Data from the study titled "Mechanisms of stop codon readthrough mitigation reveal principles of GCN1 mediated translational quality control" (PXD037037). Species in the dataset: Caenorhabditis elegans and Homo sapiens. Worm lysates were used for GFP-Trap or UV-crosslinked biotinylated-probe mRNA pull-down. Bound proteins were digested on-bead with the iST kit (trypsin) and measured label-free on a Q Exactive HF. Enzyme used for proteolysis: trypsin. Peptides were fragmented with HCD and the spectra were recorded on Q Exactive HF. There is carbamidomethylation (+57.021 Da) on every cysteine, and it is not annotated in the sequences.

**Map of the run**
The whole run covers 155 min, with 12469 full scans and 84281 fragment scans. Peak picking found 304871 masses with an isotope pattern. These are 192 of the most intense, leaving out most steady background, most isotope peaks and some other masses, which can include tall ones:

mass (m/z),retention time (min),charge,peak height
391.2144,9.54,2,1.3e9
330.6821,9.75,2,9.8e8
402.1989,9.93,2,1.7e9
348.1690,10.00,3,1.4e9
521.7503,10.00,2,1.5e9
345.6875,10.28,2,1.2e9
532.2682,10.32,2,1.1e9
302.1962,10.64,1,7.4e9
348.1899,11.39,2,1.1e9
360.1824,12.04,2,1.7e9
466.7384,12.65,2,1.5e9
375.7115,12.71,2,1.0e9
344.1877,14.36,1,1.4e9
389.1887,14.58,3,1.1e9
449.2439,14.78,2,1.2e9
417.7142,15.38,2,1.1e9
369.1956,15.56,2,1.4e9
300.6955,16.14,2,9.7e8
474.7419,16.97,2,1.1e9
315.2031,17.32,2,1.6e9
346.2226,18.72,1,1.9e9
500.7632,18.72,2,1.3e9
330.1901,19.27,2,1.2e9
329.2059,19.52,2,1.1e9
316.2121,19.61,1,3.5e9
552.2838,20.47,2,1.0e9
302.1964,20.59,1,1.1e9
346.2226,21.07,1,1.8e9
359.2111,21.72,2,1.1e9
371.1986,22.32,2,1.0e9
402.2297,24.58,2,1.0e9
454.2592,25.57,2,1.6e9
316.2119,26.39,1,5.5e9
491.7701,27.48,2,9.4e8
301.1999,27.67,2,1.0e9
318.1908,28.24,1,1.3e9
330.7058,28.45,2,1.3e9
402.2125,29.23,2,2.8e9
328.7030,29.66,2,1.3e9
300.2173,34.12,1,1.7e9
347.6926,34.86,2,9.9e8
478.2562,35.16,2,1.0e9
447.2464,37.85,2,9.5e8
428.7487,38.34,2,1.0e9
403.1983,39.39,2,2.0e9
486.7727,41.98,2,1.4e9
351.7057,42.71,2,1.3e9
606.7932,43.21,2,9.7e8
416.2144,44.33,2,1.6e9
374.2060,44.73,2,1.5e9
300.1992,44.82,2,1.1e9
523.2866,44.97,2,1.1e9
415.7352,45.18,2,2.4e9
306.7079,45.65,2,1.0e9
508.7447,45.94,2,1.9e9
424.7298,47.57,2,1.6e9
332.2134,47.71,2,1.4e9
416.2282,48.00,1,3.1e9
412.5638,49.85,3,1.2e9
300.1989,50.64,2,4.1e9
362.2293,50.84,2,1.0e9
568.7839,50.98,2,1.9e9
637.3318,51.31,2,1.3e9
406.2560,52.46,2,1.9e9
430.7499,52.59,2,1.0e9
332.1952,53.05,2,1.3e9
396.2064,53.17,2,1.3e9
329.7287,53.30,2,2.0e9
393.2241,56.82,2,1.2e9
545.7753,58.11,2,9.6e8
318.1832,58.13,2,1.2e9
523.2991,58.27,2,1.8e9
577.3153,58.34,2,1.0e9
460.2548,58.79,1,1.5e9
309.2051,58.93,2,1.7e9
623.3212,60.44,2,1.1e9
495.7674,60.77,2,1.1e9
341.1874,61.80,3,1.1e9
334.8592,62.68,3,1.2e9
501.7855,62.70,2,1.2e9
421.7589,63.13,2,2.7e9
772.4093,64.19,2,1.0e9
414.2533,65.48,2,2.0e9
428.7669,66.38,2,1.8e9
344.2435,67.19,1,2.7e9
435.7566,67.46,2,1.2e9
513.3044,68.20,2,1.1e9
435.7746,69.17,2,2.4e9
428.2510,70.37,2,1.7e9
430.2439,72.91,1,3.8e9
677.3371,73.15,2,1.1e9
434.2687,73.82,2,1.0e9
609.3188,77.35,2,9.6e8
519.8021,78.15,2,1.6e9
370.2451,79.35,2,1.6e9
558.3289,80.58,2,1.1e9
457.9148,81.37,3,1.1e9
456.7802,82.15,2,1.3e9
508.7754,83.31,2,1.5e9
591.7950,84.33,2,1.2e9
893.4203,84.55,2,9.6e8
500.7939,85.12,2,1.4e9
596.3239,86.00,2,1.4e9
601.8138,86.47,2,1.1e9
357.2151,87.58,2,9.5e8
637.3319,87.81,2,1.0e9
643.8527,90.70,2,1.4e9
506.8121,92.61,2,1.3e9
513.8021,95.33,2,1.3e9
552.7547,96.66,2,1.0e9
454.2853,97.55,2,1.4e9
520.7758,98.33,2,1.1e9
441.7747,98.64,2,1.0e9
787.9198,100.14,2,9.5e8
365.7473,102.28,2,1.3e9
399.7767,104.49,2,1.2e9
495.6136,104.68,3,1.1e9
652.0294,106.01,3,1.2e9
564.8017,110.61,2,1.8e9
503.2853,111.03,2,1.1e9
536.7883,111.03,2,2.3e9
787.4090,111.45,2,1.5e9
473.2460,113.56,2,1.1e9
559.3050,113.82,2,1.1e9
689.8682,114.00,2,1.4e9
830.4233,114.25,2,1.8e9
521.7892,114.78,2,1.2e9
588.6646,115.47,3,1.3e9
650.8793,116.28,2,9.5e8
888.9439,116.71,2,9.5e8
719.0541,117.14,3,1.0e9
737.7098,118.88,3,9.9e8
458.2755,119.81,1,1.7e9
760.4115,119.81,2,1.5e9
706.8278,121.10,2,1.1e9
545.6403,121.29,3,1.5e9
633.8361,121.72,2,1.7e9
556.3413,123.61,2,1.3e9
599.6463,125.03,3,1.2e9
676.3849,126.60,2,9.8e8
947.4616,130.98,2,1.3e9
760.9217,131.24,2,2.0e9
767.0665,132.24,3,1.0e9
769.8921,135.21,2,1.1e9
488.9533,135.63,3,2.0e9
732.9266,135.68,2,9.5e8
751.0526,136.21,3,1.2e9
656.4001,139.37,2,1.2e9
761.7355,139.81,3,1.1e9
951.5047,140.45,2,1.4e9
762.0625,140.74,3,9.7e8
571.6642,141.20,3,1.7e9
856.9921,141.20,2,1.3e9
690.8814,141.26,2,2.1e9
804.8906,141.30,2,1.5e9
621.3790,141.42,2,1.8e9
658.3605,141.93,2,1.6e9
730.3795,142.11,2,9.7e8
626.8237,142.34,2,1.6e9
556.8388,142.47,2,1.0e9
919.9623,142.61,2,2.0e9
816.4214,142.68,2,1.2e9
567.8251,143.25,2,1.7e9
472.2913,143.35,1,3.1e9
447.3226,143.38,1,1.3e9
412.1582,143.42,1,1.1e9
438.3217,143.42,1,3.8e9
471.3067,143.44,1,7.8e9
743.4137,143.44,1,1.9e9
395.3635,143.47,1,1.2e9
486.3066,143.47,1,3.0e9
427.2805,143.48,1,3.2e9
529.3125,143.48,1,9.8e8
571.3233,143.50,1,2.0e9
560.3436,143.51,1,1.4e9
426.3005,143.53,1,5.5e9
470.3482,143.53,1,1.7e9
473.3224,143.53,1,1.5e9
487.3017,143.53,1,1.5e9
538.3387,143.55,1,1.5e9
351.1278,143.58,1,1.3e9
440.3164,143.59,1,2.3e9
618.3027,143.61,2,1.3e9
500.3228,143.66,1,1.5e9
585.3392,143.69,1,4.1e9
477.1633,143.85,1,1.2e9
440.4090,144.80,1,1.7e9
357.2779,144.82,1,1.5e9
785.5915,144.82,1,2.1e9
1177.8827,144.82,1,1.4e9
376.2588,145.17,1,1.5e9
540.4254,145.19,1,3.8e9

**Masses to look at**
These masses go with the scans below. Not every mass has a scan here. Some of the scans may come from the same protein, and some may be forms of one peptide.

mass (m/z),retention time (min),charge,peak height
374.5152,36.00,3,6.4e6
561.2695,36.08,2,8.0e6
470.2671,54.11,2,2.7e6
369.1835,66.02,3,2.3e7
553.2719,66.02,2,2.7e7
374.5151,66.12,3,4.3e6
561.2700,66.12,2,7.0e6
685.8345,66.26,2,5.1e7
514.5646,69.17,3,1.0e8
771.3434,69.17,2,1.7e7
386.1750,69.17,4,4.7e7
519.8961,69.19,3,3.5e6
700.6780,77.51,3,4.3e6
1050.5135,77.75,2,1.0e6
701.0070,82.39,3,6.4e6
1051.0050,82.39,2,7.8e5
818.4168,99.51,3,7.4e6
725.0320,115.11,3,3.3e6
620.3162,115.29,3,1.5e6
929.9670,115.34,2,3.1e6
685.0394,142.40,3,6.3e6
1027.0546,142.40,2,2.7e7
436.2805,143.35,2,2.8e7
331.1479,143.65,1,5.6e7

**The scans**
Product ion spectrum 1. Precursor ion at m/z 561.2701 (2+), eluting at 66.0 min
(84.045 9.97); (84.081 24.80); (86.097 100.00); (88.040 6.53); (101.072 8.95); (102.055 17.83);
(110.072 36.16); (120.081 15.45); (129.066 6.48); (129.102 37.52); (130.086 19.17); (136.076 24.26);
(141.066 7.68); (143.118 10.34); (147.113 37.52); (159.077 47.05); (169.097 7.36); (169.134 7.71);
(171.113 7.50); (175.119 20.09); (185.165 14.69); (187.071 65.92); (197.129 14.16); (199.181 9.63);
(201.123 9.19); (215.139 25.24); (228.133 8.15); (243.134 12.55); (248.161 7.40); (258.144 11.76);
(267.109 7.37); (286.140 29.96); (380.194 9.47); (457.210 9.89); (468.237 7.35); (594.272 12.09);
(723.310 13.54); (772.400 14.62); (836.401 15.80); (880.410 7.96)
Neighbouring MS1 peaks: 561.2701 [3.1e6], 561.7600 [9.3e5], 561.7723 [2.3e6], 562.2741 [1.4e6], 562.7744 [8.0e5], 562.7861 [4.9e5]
Top candidate: DAVIEHYM[+15.9949]K
Match confidence: confident
Ions assigned:
ion	m/z
imm. E-H2O	84.045
imm. K-NH3	84.081
imm. L/I	86.097
a1	88.040
imm. E	102.055
imm. H	110.072
y1-H2O	129.102
y1-NH3	130.086
imm. Y	136.076
int(AV-CO)	143.118
y1	147.113
a2	159.077
int(AV)	171.113
b2	187.071
int(IE-CO)	215.139
int(IE)	243.134
a3	258.144
int(EH)	267.109
b3	286.140
int(IEH)	380.194
y3	457.210
y7++	468.237
y4	594.272
y5	723.310
y6-CH4SO	772.400
y6	836.401

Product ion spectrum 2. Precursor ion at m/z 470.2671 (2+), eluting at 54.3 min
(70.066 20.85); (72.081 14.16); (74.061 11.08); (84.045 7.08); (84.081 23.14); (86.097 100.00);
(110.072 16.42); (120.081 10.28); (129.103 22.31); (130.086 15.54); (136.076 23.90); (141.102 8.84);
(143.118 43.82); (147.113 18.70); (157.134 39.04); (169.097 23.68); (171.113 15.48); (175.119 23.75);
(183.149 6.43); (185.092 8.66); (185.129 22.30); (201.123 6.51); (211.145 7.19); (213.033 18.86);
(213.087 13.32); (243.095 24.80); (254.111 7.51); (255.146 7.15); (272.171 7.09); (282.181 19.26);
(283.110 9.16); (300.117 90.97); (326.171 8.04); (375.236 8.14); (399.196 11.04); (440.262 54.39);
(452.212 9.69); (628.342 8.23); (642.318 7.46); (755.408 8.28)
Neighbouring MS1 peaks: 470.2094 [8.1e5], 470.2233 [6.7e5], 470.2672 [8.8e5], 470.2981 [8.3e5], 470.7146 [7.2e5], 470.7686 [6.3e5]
Top candidate: AIISDPAPR
Match confidence: confident
Ions assigned:
ion	m/z
imm. P	70.066
imm. L/I	86.097
a2	157.134
y1	175.119
b2	185.129
y2-NH3	255.146
y2	272.171
int(SDP)	300.117
y4	440.262
y6	642.318
y7	755.408

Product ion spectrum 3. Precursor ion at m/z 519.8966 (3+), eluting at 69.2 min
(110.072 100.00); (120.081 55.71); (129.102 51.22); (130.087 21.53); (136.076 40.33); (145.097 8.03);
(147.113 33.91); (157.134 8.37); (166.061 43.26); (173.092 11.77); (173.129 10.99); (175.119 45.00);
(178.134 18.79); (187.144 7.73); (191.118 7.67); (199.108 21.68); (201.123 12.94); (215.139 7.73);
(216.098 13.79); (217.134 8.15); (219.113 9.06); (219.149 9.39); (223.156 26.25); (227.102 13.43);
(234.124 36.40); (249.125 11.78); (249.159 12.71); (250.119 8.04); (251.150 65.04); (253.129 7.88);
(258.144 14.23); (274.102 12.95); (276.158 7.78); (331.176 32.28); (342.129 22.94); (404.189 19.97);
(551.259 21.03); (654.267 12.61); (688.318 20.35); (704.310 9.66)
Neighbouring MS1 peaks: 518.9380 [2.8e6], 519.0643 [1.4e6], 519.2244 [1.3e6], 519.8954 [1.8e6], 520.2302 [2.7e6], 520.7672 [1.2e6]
Top candidate: LHP[+15.9949]EDFDHFNDR
Match confidence: doubtful
Competing matches: LHPEDFDH[+15.9949]FNDR (doubtful)
Ions assigned for the first candidate:
ion	m/z
imm. H	110.072
imm. F	120.081
y1	175.119
a2	223.156
b2	251.150
y3	404.189
y4	551.259
y10++	654.267
y5	688.318

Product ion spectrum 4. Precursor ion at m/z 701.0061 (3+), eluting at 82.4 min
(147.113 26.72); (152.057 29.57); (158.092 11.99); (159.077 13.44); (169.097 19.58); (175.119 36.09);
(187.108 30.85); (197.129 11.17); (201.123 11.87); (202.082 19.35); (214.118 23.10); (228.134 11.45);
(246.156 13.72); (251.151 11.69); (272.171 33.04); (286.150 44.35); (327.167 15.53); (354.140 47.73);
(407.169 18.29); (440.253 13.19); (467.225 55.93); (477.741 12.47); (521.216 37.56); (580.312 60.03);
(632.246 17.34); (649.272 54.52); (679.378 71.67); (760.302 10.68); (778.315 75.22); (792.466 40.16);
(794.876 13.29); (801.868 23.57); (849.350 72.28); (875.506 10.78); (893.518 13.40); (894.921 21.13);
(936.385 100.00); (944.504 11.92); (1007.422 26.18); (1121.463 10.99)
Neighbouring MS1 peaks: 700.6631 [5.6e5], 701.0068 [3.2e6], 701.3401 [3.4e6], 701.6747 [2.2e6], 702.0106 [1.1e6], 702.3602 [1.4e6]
Top candidate: TDHLIVLTSNASAEQN[+0.9840]CAR
Match confidence: fairly confident
Ions assigned:
ion	m/z
y1-NH3	158.092
int(AS)	159.077
y1	175.119
int(SN)	202.082
y2	246.156
int(HL)	251.151
b3	354.140
b4	467.225
y4	521.216
b5	580.312
y5-NH3	632.246
y5	649.272
b6	679.378
y6-H2O	760.302
y6	778.315
b7	792.466
y7	849.350
b8-H2O	875.506
b8	893.518
y8	936.385
y9	1007.422
y10	1121.463

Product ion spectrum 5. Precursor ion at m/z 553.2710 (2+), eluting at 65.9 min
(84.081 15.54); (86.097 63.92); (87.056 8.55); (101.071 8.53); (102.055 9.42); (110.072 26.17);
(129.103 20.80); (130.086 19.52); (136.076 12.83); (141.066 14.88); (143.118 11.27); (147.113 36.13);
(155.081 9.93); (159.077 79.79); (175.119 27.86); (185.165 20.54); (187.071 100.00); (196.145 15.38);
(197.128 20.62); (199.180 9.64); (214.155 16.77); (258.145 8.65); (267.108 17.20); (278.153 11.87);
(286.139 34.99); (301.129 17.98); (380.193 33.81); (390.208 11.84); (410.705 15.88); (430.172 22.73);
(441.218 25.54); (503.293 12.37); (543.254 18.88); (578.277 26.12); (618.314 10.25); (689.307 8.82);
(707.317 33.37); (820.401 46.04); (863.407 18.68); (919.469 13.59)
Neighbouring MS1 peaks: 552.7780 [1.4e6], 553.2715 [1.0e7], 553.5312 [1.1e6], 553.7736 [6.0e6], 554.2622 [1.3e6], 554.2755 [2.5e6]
Against scan 1, this peptide measures about 16.00 Da lighter. Shared peaks include that scan's b2, b3 and y1. Shifted by that mass: that scan's y3 to 441.218, y4 to 578.277, y5 to 707.317, y6 to 820.401.
Top candidate: DAVIEHYMK
Match confidence: confident
Ions assigned:
ion	m/z
imm. K-NH3	84.081
imm. L/I	86.097
imm. E	102.055
imm. H	110.072
y1-H2O	129.103
y1-NH3	130.086
imm. Y	136.076
y1	147.113
a2	159.077
b2	187.071
a3	258.145
int(EH)	267.108
y2	278.153
b3	286.139
int(HY)	301.129
int(IEH)	380.193
y6++	410.705
int(EHY)	430.172
y3	441.218
int(IEHY)	543.254
y4	578.277
y5-H2O	689.307
y5	707.317
y6	820.401
y7	919.469

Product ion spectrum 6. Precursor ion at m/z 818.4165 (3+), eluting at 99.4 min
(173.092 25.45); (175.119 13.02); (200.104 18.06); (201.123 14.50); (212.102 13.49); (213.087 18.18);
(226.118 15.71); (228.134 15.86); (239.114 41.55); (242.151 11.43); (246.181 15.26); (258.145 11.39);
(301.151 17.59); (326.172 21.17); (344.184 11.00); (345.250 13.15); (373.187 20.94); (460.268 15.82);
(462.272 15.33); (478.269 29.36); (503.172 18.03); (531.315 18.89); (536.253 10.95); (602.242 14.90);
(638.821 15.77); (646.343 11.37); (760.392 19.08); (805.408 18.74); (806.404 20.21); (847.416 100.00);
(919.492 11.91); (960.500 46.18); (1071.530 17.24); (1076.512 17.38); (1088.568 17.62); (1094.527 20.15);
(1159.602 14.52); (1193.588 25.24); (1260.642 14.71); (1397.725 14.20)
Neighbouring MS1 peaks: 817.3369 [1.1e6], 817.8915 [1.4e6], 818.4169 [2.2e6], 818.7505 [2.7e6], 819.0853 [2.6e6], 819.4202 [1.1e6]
Top candidate: ETLLQHNNSGVTAQISNDADVVK
Match confidence: confident
Ions assigned:
ion	m/z
int(TA)	173.092
int(AQ)	200.104
int(VT)	201.123
b2-H2O	213.087
int(LQ)	242.151
y2	246.181
int(GVT)	258.145
int(TAQ)	301.151
b3-H2O	326.172
b3	344.184
y3	345.250
y4	460.268
y5	531.315
b12-H2O++	638.821
y6	646.343
y7	760.392
y8	847.416
y9	960.500
y10-NH3	1071.530
b10-H2O	1076.512
y10	1088.568
b10	1094.527
y11	1159.602
b11	1193.588
y12	1260.642

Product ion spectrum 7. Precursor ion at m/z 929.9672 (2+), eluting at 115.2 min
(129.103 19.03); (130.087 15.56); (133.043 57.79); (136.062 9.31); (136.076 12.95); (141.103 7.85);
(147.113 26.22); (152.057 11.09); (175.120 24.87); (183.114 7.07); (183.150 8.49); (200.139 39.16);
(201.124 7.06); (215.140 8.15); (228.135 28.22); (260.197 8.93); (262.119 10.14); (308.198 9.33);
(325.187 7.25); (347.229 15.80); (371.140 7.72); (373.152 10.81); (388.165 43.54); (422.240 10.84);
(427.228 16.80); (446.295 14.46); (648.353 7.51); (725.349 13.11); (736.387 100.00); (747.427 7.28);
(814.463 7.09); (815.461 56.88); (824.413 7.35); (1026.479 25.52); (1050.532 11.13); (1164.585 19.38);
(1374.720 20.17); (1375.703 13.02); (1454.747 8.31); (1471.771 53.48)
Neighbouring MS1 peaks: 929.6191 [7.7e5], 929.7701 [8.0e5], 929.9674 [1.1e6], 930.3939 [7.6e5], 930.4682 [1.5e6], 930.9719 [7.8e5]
Top candidate: NLCPPINSTDVSDVSIK
Match confidence: confident
Ions assigned:
ion	m/z
y1-H2O	129.103
y1-NH3	130.087
imm. C(cam)	133.043
y1	147.113
int(SI-H2O)	183.114
a2	200.139
int(SI)	201.124
b2	228.135
y2	260.197
int(PPI)	308.198
int(PIN)	325.187
y3	347.229
b3-NH3	371.140
b3	388.165
int(PPIN)	422.240
y4	446.295
y6	648.353
y14++	736.387
y7	747.427
y10	1050.532
y11	1164.585
y13	1374.720
y14-NH3	1454.747
y14	1471.771

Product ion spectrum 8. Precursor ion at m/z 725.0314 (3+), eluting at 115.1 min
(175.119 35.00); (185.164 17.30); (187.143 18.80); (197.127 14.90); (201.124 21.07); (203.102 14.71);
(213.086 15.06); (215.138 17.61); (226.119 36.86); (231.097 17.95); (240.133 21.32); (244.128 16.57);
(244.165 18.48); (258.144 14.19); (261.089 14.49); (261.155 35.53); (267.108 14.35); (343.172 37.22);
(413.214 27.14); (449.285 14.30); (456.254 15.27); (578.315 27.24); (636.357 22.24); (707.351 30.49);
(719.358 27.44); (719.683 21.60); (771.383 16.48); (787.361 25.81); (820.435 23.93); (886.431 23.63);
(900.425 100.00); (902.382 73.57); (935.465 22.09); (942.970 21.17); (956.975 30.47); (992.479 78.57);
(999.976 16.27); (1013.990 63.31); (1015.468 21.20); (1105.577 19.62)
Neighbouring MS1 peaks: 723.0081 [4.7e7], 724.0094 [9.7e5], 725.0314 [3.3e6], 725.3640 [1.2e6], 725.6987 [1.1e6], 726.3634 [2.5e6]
Top candidate: RADISEDDLEQLREELNK
Match confidence: confident
Ions assigned:
ion	m/z
int(IS)	201.124
y2-NH3	244.128
y2	261.155
b3	343.172
b4	456.254
y10++	636.357
p-NH3+++	719.358
b13++	771.383
b7	787.361
b15++	900.425
b8	902.382
b16++	956.975
y17-H2O++	999.976
b17++	1013.990
b9	1015.468

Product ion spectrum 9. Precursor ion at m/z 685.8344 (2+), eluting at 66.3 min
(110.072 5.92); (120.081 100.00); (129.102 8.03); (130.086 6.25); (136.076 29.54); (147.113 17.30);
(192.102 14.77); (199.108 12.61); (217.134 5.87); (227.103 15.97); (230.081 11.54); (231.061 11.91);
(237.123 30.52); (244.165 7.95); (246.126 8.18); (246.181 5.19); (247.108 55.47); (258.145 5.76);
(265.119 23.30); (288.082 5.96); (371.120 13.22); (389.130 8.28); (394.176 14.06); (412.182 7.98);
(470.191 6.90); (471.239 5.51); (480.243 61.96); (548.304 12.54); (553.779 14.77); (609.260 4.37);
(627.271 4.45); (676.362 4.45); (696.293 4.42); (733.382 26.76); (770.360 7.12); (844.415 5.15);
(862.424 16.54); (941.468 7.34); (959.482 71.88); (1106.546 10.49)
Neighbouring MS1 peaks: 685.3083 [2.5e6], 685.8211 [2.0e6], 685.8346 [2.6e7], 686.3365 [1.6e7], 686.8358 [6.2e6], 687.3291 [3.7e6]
Top candidate: YTFPEGQGSASVK
Match confidence: confident
Ions assigned:
ion	m/z
imm. F	120.081
y1-H2O	129.102
y1-NH3	130.086
imm. Y	136.076
y1	147.113
int(PE-CO)	199.108
int(PE)	227.103
a2	237.123
y2	246.181
b2-H2O	247.108
int(ASV)	258.145
b2	265.119
b3-H2O	394.176
int(PEGQ)	412.182
y10-H2O++	471.239
y10++	480.243
y6	548.304
y11++	553.779
y7	676.362
y8	733.382
y9-H2O	844.415
y9	862.424
y10-H2O	941.468
y10	959.482
y11	1106.546

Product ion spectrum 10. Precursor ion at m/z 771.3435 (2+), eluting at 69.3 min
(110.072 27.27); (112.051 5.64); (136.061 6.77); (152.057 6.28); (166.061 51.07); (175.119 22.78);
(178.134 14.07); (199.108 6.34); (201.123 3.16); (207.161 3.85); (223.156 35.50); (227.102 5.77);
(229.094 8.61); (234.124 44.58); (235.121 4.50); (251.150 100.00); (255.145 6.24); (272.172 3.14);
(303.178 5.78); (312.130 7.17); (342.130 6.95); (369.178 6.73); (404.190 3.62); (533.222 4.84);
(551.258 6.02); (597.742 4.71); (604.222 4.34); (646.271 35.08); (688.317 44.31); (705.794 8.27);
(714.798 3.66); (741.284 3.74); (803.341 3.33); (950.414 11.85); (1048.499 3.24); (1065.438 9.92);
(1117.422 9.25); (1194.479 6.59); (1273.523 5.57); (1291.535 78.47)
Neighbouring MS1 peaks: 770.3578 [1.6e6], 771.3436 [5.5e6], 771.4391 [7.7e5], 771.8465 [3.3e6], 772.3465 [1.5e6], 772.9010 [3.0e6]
Top candidate: LHPEDFDHFNDR
Match confidence: confident
Ions assigned:
ion	m/z
imm. H	110.072
y1	175.119
int(PE-CO)	199.108
a2	223.156
int(PE)	227.102
int(HP)	235.121
b2	251.150
int(PED)	342.130
y3	404.190
y8++	533.222
y4	551.258
y9++	597.742
int(PEDFD)	604.222
y10++	646.271
y5	688.317
y11-H2O++	705.794
y11++	714.798
int(PEDFDH)	741.284
y6	803.341
y7	950.414
y8	1065.438
y9	1194.479
y10-H2O	1273.523
y10	1291.535

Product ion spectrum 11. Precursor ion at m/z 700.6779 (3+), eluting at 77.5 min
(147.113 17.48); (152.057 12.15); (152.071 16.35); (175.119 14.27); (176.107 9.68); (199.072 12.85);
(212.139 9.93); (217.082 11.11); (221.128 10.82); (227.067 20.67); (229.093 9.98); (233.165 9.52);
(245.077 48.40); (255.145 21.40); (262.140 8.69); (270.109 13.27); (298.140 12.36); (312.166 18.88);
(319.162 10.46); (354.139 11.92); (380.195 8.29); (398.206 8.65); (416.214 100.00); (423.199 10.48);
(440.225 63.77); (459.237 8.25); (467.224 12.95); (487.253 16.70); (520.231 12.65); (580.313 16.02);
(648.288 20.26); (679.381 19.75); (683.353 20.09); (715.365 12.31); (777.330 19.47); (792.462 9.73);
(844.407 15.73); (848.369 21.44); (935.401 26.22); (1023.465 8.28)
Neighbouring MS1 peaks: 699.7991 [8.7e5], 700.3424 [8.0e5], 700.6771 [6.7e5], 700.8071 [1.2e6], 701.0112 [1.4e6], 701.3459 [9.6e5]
Relative to scan 4, this peptide measures about 0.98 Da lighter. Recurring here: that scan's b3, b4, b5, b6, b7 and y1. Moved by the same mass: that scan's y4 to 520.231, y5 to 648.288, y6 to 777.330, y7 to 848.369, y8 to 935.401.
Top candidate: TDHLIVLTSNASAEQNCAR
Match confidence: confident
Ions assigned:
ion	m/z
y1	175.119
b2-H2O	199.072
b2	217.082
b3	354.139
int(LTSN)	416.214
b4	467.224
y4	520.231
b5	580.313
y5	648.288
b6	679.381
y6	777.330
b7	792.462
y7	848.369
y8	935.401

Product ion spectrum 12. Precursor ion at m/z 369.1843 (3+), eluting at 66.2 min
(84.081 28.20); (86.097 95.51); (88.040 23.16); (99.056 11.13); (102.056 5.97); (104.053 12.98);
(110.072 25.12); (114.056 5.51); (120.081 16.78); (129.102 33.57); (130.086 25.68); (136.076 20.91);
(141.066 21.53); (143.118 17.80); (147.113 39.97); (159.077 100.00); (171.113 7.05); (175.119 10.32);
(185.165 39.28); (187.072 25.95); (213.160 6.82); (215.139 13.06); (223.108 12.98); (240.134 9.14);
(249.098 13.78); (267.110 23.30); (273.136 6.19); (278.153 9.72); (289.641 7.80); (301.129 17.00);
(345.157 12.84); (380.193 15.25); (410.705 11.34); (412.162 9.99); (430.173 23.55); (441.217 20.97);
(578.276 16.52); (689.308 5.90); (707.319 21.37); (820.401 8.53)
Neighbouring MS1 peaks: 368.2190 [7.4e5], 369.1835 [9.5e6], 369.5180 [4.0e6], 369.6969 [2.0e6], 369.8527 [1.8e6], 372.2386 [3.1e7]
Same neutral mass as scan 5, at another charge and at about the same time. The peaks in common include that scan's b2, y1, y2, y3, y4, y5, y6 and y6++.
Top candidate: DAVIEHYMK
Match confidence: confident
Ions assigned:
ion	m/z
imm. K-NH3	84.081
imm. L/I	86.097
a1	88.040
imm. E	102.056
imm. M	104.053
imm. H	110.072
y1-H2O	129.102
y1-NH3	130.086
imm. Y	136.076
int(AV-CO)	143.118
y1	147.113
a2	159.077
int(AV)	171.113
int(VI-CO)	185.165
b2	187.072
int(VI)	213.160
int(EH-H2O)	249.098
int(EH)	267.110
int(HY-CO)	273.136
y2	278.153
y4++	289.641
int(HY)	301.129
y5-H2O++	345.157
int(IEH)	380.193
y6++	410.705
int(EHY-H2O)	412.162
int(EHY)	430.173
y3	441.217
y4	578.276
y5-H2O	689.308
y5	707.319
y6	820.401

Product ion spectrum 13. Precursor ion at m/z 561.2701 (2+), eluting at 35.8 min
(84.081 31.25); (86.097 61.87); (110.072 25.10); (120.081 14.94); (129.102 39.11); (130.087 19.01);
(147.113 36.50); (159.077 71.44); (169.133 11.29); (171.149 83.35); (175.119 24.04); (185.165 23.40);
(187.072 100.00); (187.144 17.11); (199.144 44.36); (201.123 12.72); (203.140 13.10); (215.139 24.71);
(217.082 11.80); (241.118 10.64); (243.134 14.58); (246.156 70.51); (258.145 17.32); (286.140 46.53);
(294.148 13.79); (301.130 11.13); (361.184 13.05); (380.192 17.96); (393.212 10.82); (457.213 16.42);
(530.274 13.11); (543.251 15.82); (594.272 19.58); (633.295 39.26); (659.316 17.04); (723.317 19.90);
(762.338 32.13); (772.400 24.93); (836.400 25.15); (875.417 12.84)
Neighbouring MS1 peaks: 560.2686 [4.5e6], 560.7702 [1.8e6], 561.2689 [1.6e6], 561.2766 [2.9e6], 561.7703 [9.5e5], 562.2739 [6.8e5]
Same precursor as scan 1, but 30 min earlier. The peaks in common include that scan's b2, b3, y1, y3, y4, y5 and y6.
Top candidate: DAVIEHYM[+15.9949]K
Match confidence: confident
Ions assigned:
ion	m/z
imm. K-NH3	84.081
imm. L/I	86.097
imm. H	110.072
y1-H2O	129.102
y1-NH3	130.087
y1	147.113
a2	159.077
b2	187.072
int(IE-CO)	215.139
int(IE)	243.134
a3	258.145
b3	286.140
y2	294.148
int(HY)	301.130
int(IEH)	380.192
y3-CH4SO	393.212
y3	457.213
y4-CH4SO	530.274
y4	594.272
y5-CH4SO	659.316
y5	723.317
y6-CH4SO	772.400
y6	836.400

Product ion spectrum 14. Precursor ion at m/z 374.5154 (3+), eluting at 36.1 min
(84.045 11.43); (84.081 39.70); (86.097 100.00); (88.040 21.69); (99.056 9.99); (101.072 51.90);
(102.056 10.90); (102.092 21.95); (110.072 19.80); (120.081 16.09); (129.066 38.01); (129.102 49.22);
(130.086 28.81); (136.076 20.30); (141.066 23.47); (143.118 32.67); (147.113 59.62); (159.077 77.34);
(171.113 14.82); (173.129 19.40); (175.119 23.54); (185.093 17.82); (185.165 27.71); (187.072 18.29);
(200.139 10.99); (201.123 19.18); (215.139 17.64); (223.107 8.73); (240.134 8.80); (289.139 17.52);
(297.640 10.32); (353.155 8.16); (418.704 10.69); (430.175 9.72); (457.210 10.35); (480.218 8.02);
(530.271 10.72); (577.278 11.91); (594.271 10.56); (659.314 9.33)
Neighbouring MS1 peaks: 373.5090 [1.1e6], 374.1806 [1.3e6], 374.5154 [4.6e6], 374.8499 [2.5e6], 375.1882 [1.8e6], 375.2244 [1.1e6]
The same neutral mass as scan 1, at another charge, but 30 min earlier. The peaks in common include that scan's b2, y1, y3 and y4.
Top candidate: DAVIEHYM[+15.9949]K
Match confidence: confident
Ions assigned:
ion	m/z
imm. E-H2O	84.045
imm. K-NH3	84.081
imm. L/I	86.097
a1	88.040
imm. E	102.056
imm. H	110.072
y1-H2O	129.102
y1-NH3	130.086
imm. Y	136.076
int(AV-CO)	143.118
y1	147.113
a2	159.077
int(AV)	171.113
b2	187.072
y4++	297.640
y5-H2O++	353.155
y6++	418.704
int(EHY)	430.175
y3	457.210
y4-CH4SO	530.271
y4	594.271
y5-CH4SO	659.314

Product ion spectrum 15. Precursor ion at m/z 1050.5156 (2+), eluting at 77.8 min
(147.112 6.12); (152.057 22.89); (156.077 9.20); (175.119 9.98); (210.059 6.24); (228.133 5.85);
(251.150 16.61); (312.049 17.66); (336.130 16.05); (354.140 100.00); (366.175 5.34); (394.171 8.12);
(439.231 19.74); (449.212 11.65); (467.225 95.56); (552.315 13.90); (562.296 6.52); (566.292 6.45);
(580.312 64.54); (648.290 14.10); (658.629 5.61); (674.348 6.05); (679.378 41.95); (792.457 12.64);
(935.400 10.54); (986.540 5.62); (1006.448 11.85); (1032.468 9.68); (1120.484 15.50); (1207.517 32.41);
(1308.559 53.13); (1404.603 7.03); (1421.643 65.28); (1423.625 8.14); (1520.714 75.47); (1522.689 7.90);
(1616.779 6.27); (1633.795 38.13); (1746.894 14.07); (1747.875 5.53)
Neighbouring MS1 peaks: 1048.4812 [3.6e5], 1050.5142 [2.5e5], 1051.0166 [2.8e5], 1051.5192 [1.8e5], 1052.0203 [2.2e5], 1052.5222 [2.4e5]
Same neutral mass as scan 11, in a different charge state and at about the same time. Recurring here: scan 11's b3, b4, b5, b6, b7, y1, y5 and y8.
Top candidate: TDHLIVLTSNASAEQNCAR
Match confidence: confident
Ions assigned:
ion	m/z
y1	175.119
int(HL)	251.150
b3-H2O	336.130
b3	354.140
int(DHL)	366.175
a4	439.231
b4-H2O	449.212
b4	467.225
a5	552.315
b5-H2O	562.296
b5	580.312
y5	648.290
b6	679.378
b7	792.457
y8	935.400
y10	1120.484
y11	1207.517
y12	1308.559
y13	1421.643
y14	1520.714
y15-NH3	1616.779
y15	1633.795
y16	1746.894

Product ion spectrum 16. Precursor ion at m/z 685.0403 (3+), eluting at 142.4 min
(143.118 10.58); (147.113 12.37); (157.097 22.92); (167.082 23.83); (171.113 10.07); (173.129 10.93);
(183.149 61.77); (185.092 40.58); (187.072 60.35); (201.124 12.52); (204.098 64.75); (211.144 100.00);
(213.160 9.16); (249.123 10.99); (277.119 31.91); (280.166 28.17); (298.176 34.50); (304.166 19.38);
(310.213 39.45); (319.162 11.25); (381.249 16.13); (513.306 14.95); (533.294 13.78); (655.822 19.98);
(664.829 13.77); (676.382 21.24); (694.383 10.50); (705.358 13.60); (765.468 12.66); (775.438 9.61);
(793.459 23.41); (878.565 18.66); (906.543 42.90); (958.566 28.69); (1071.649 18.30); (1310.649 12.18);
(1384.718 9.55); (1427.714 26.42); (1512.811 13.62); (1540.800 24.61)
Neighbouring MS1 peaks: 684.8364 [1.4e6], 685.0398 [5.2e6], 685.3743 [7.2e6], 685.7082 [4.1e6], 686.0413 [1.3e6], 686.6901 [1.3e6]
Top candidate: GVFESDPPRELTVIPLVAN
Match confidence: fairly confident
Ions assigned:
ion	m/z
b2	157.097
y2-NH3	187.072
y2	204.098
b3	304.166
int(VIP)	310.213
int(PLVA)	381.249
y5	513.306
b12-H2O++	655.822
b12++	664.829
b13-H2O++	705.358
b12-H2O	1310.649
b13	1427.714
a14	1512.811
b14	1540.800

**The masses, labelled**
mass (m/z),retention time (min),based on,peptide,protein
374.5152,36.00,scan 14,DAVIEHYM[+15.9949]K,nduc-2
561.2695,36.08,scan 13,DAVIEHYM[+15.9949]K,nduc-2
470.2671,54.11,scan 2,AIISDPAPR,pqbp-1.1
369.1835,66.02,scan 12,DAVIEHYMK,nduc-2
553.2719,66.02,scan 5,DAVIEHYMK,nduc-2
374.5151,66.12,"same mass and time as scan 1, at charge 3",DAVIEHYM[+15.9949]K,nduc-2
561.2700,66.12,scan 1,DAVIEHYM[+15.9949]K,nduc-2
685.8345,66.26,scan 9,YTFPEGQGSASVK,Major sperm protein (O45386)
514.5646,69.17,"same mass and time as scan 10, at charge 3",LHPEDFDHFNDR,nduc-2
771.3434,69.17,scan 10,LHPEDFDHFNDR,nduc-2
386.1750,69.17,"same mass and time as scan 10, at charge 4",LHPEDFDHFNDR,nduc-2
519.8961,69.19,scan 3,LHP[+15.9949]EDFDHFNDR (only a guess),"nduc-2, if the peptide is right"
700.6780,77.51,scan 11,TDHLIVLTSNASAEQNCAR,Major sperm protein (O45386)
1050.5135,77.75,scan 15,TDHLIVLTSNASAEQNCAR,Major sperm protein (O45386)
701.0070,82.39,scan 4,TDHLIVLTSNASAEQN[+0.9840]CAR,Major sperm protein (O45386)
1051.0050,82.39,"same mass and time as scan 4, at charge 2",TDHLIVLTSNASAEQN[+0.9840]CAR,Major sperm protein (O45386)
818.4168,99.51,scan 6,ETLLQHNNSGVTAQISNDADVVK,tofu-6
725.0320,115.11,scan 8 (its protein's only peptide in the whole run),RADISEDDLEQLREELNK,C08F8.2 (rests on one peptide)
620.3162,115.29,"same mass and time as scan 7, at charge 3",NLCPPINSTDVSDVSIK,a variant or close relative of Major sperm protein (O45386)
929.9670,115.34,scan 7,NLCPPINSTDVSDVSIK,a variant or close relative of Major sperm protein (O45386)
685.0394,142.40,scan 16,GVFESDPPRELTVIPLVAN,Major sperm protein (O45386)
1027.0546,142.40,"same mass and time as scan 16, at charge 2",GVFESDPPRELTVIPLVAN,Major sperm protein (O45386)
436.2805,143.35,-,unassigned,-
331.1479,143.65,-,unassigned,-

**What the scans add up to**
- Scans 1, 5, 10, 12, 13 and 14: 2 peptides of NADH dehydrogenase [ubiquinone] 1 subunit C2 (nduc-2, Q9BL33). These scans cover residues 96-116 of its 139 residues. Scan 3 may belong here too.
- Scans 4, 7, 9, 11, 15 and 16: 4 peptides of Major sperm protein (CELE_F21H7.5, O45386) or of its close relatives.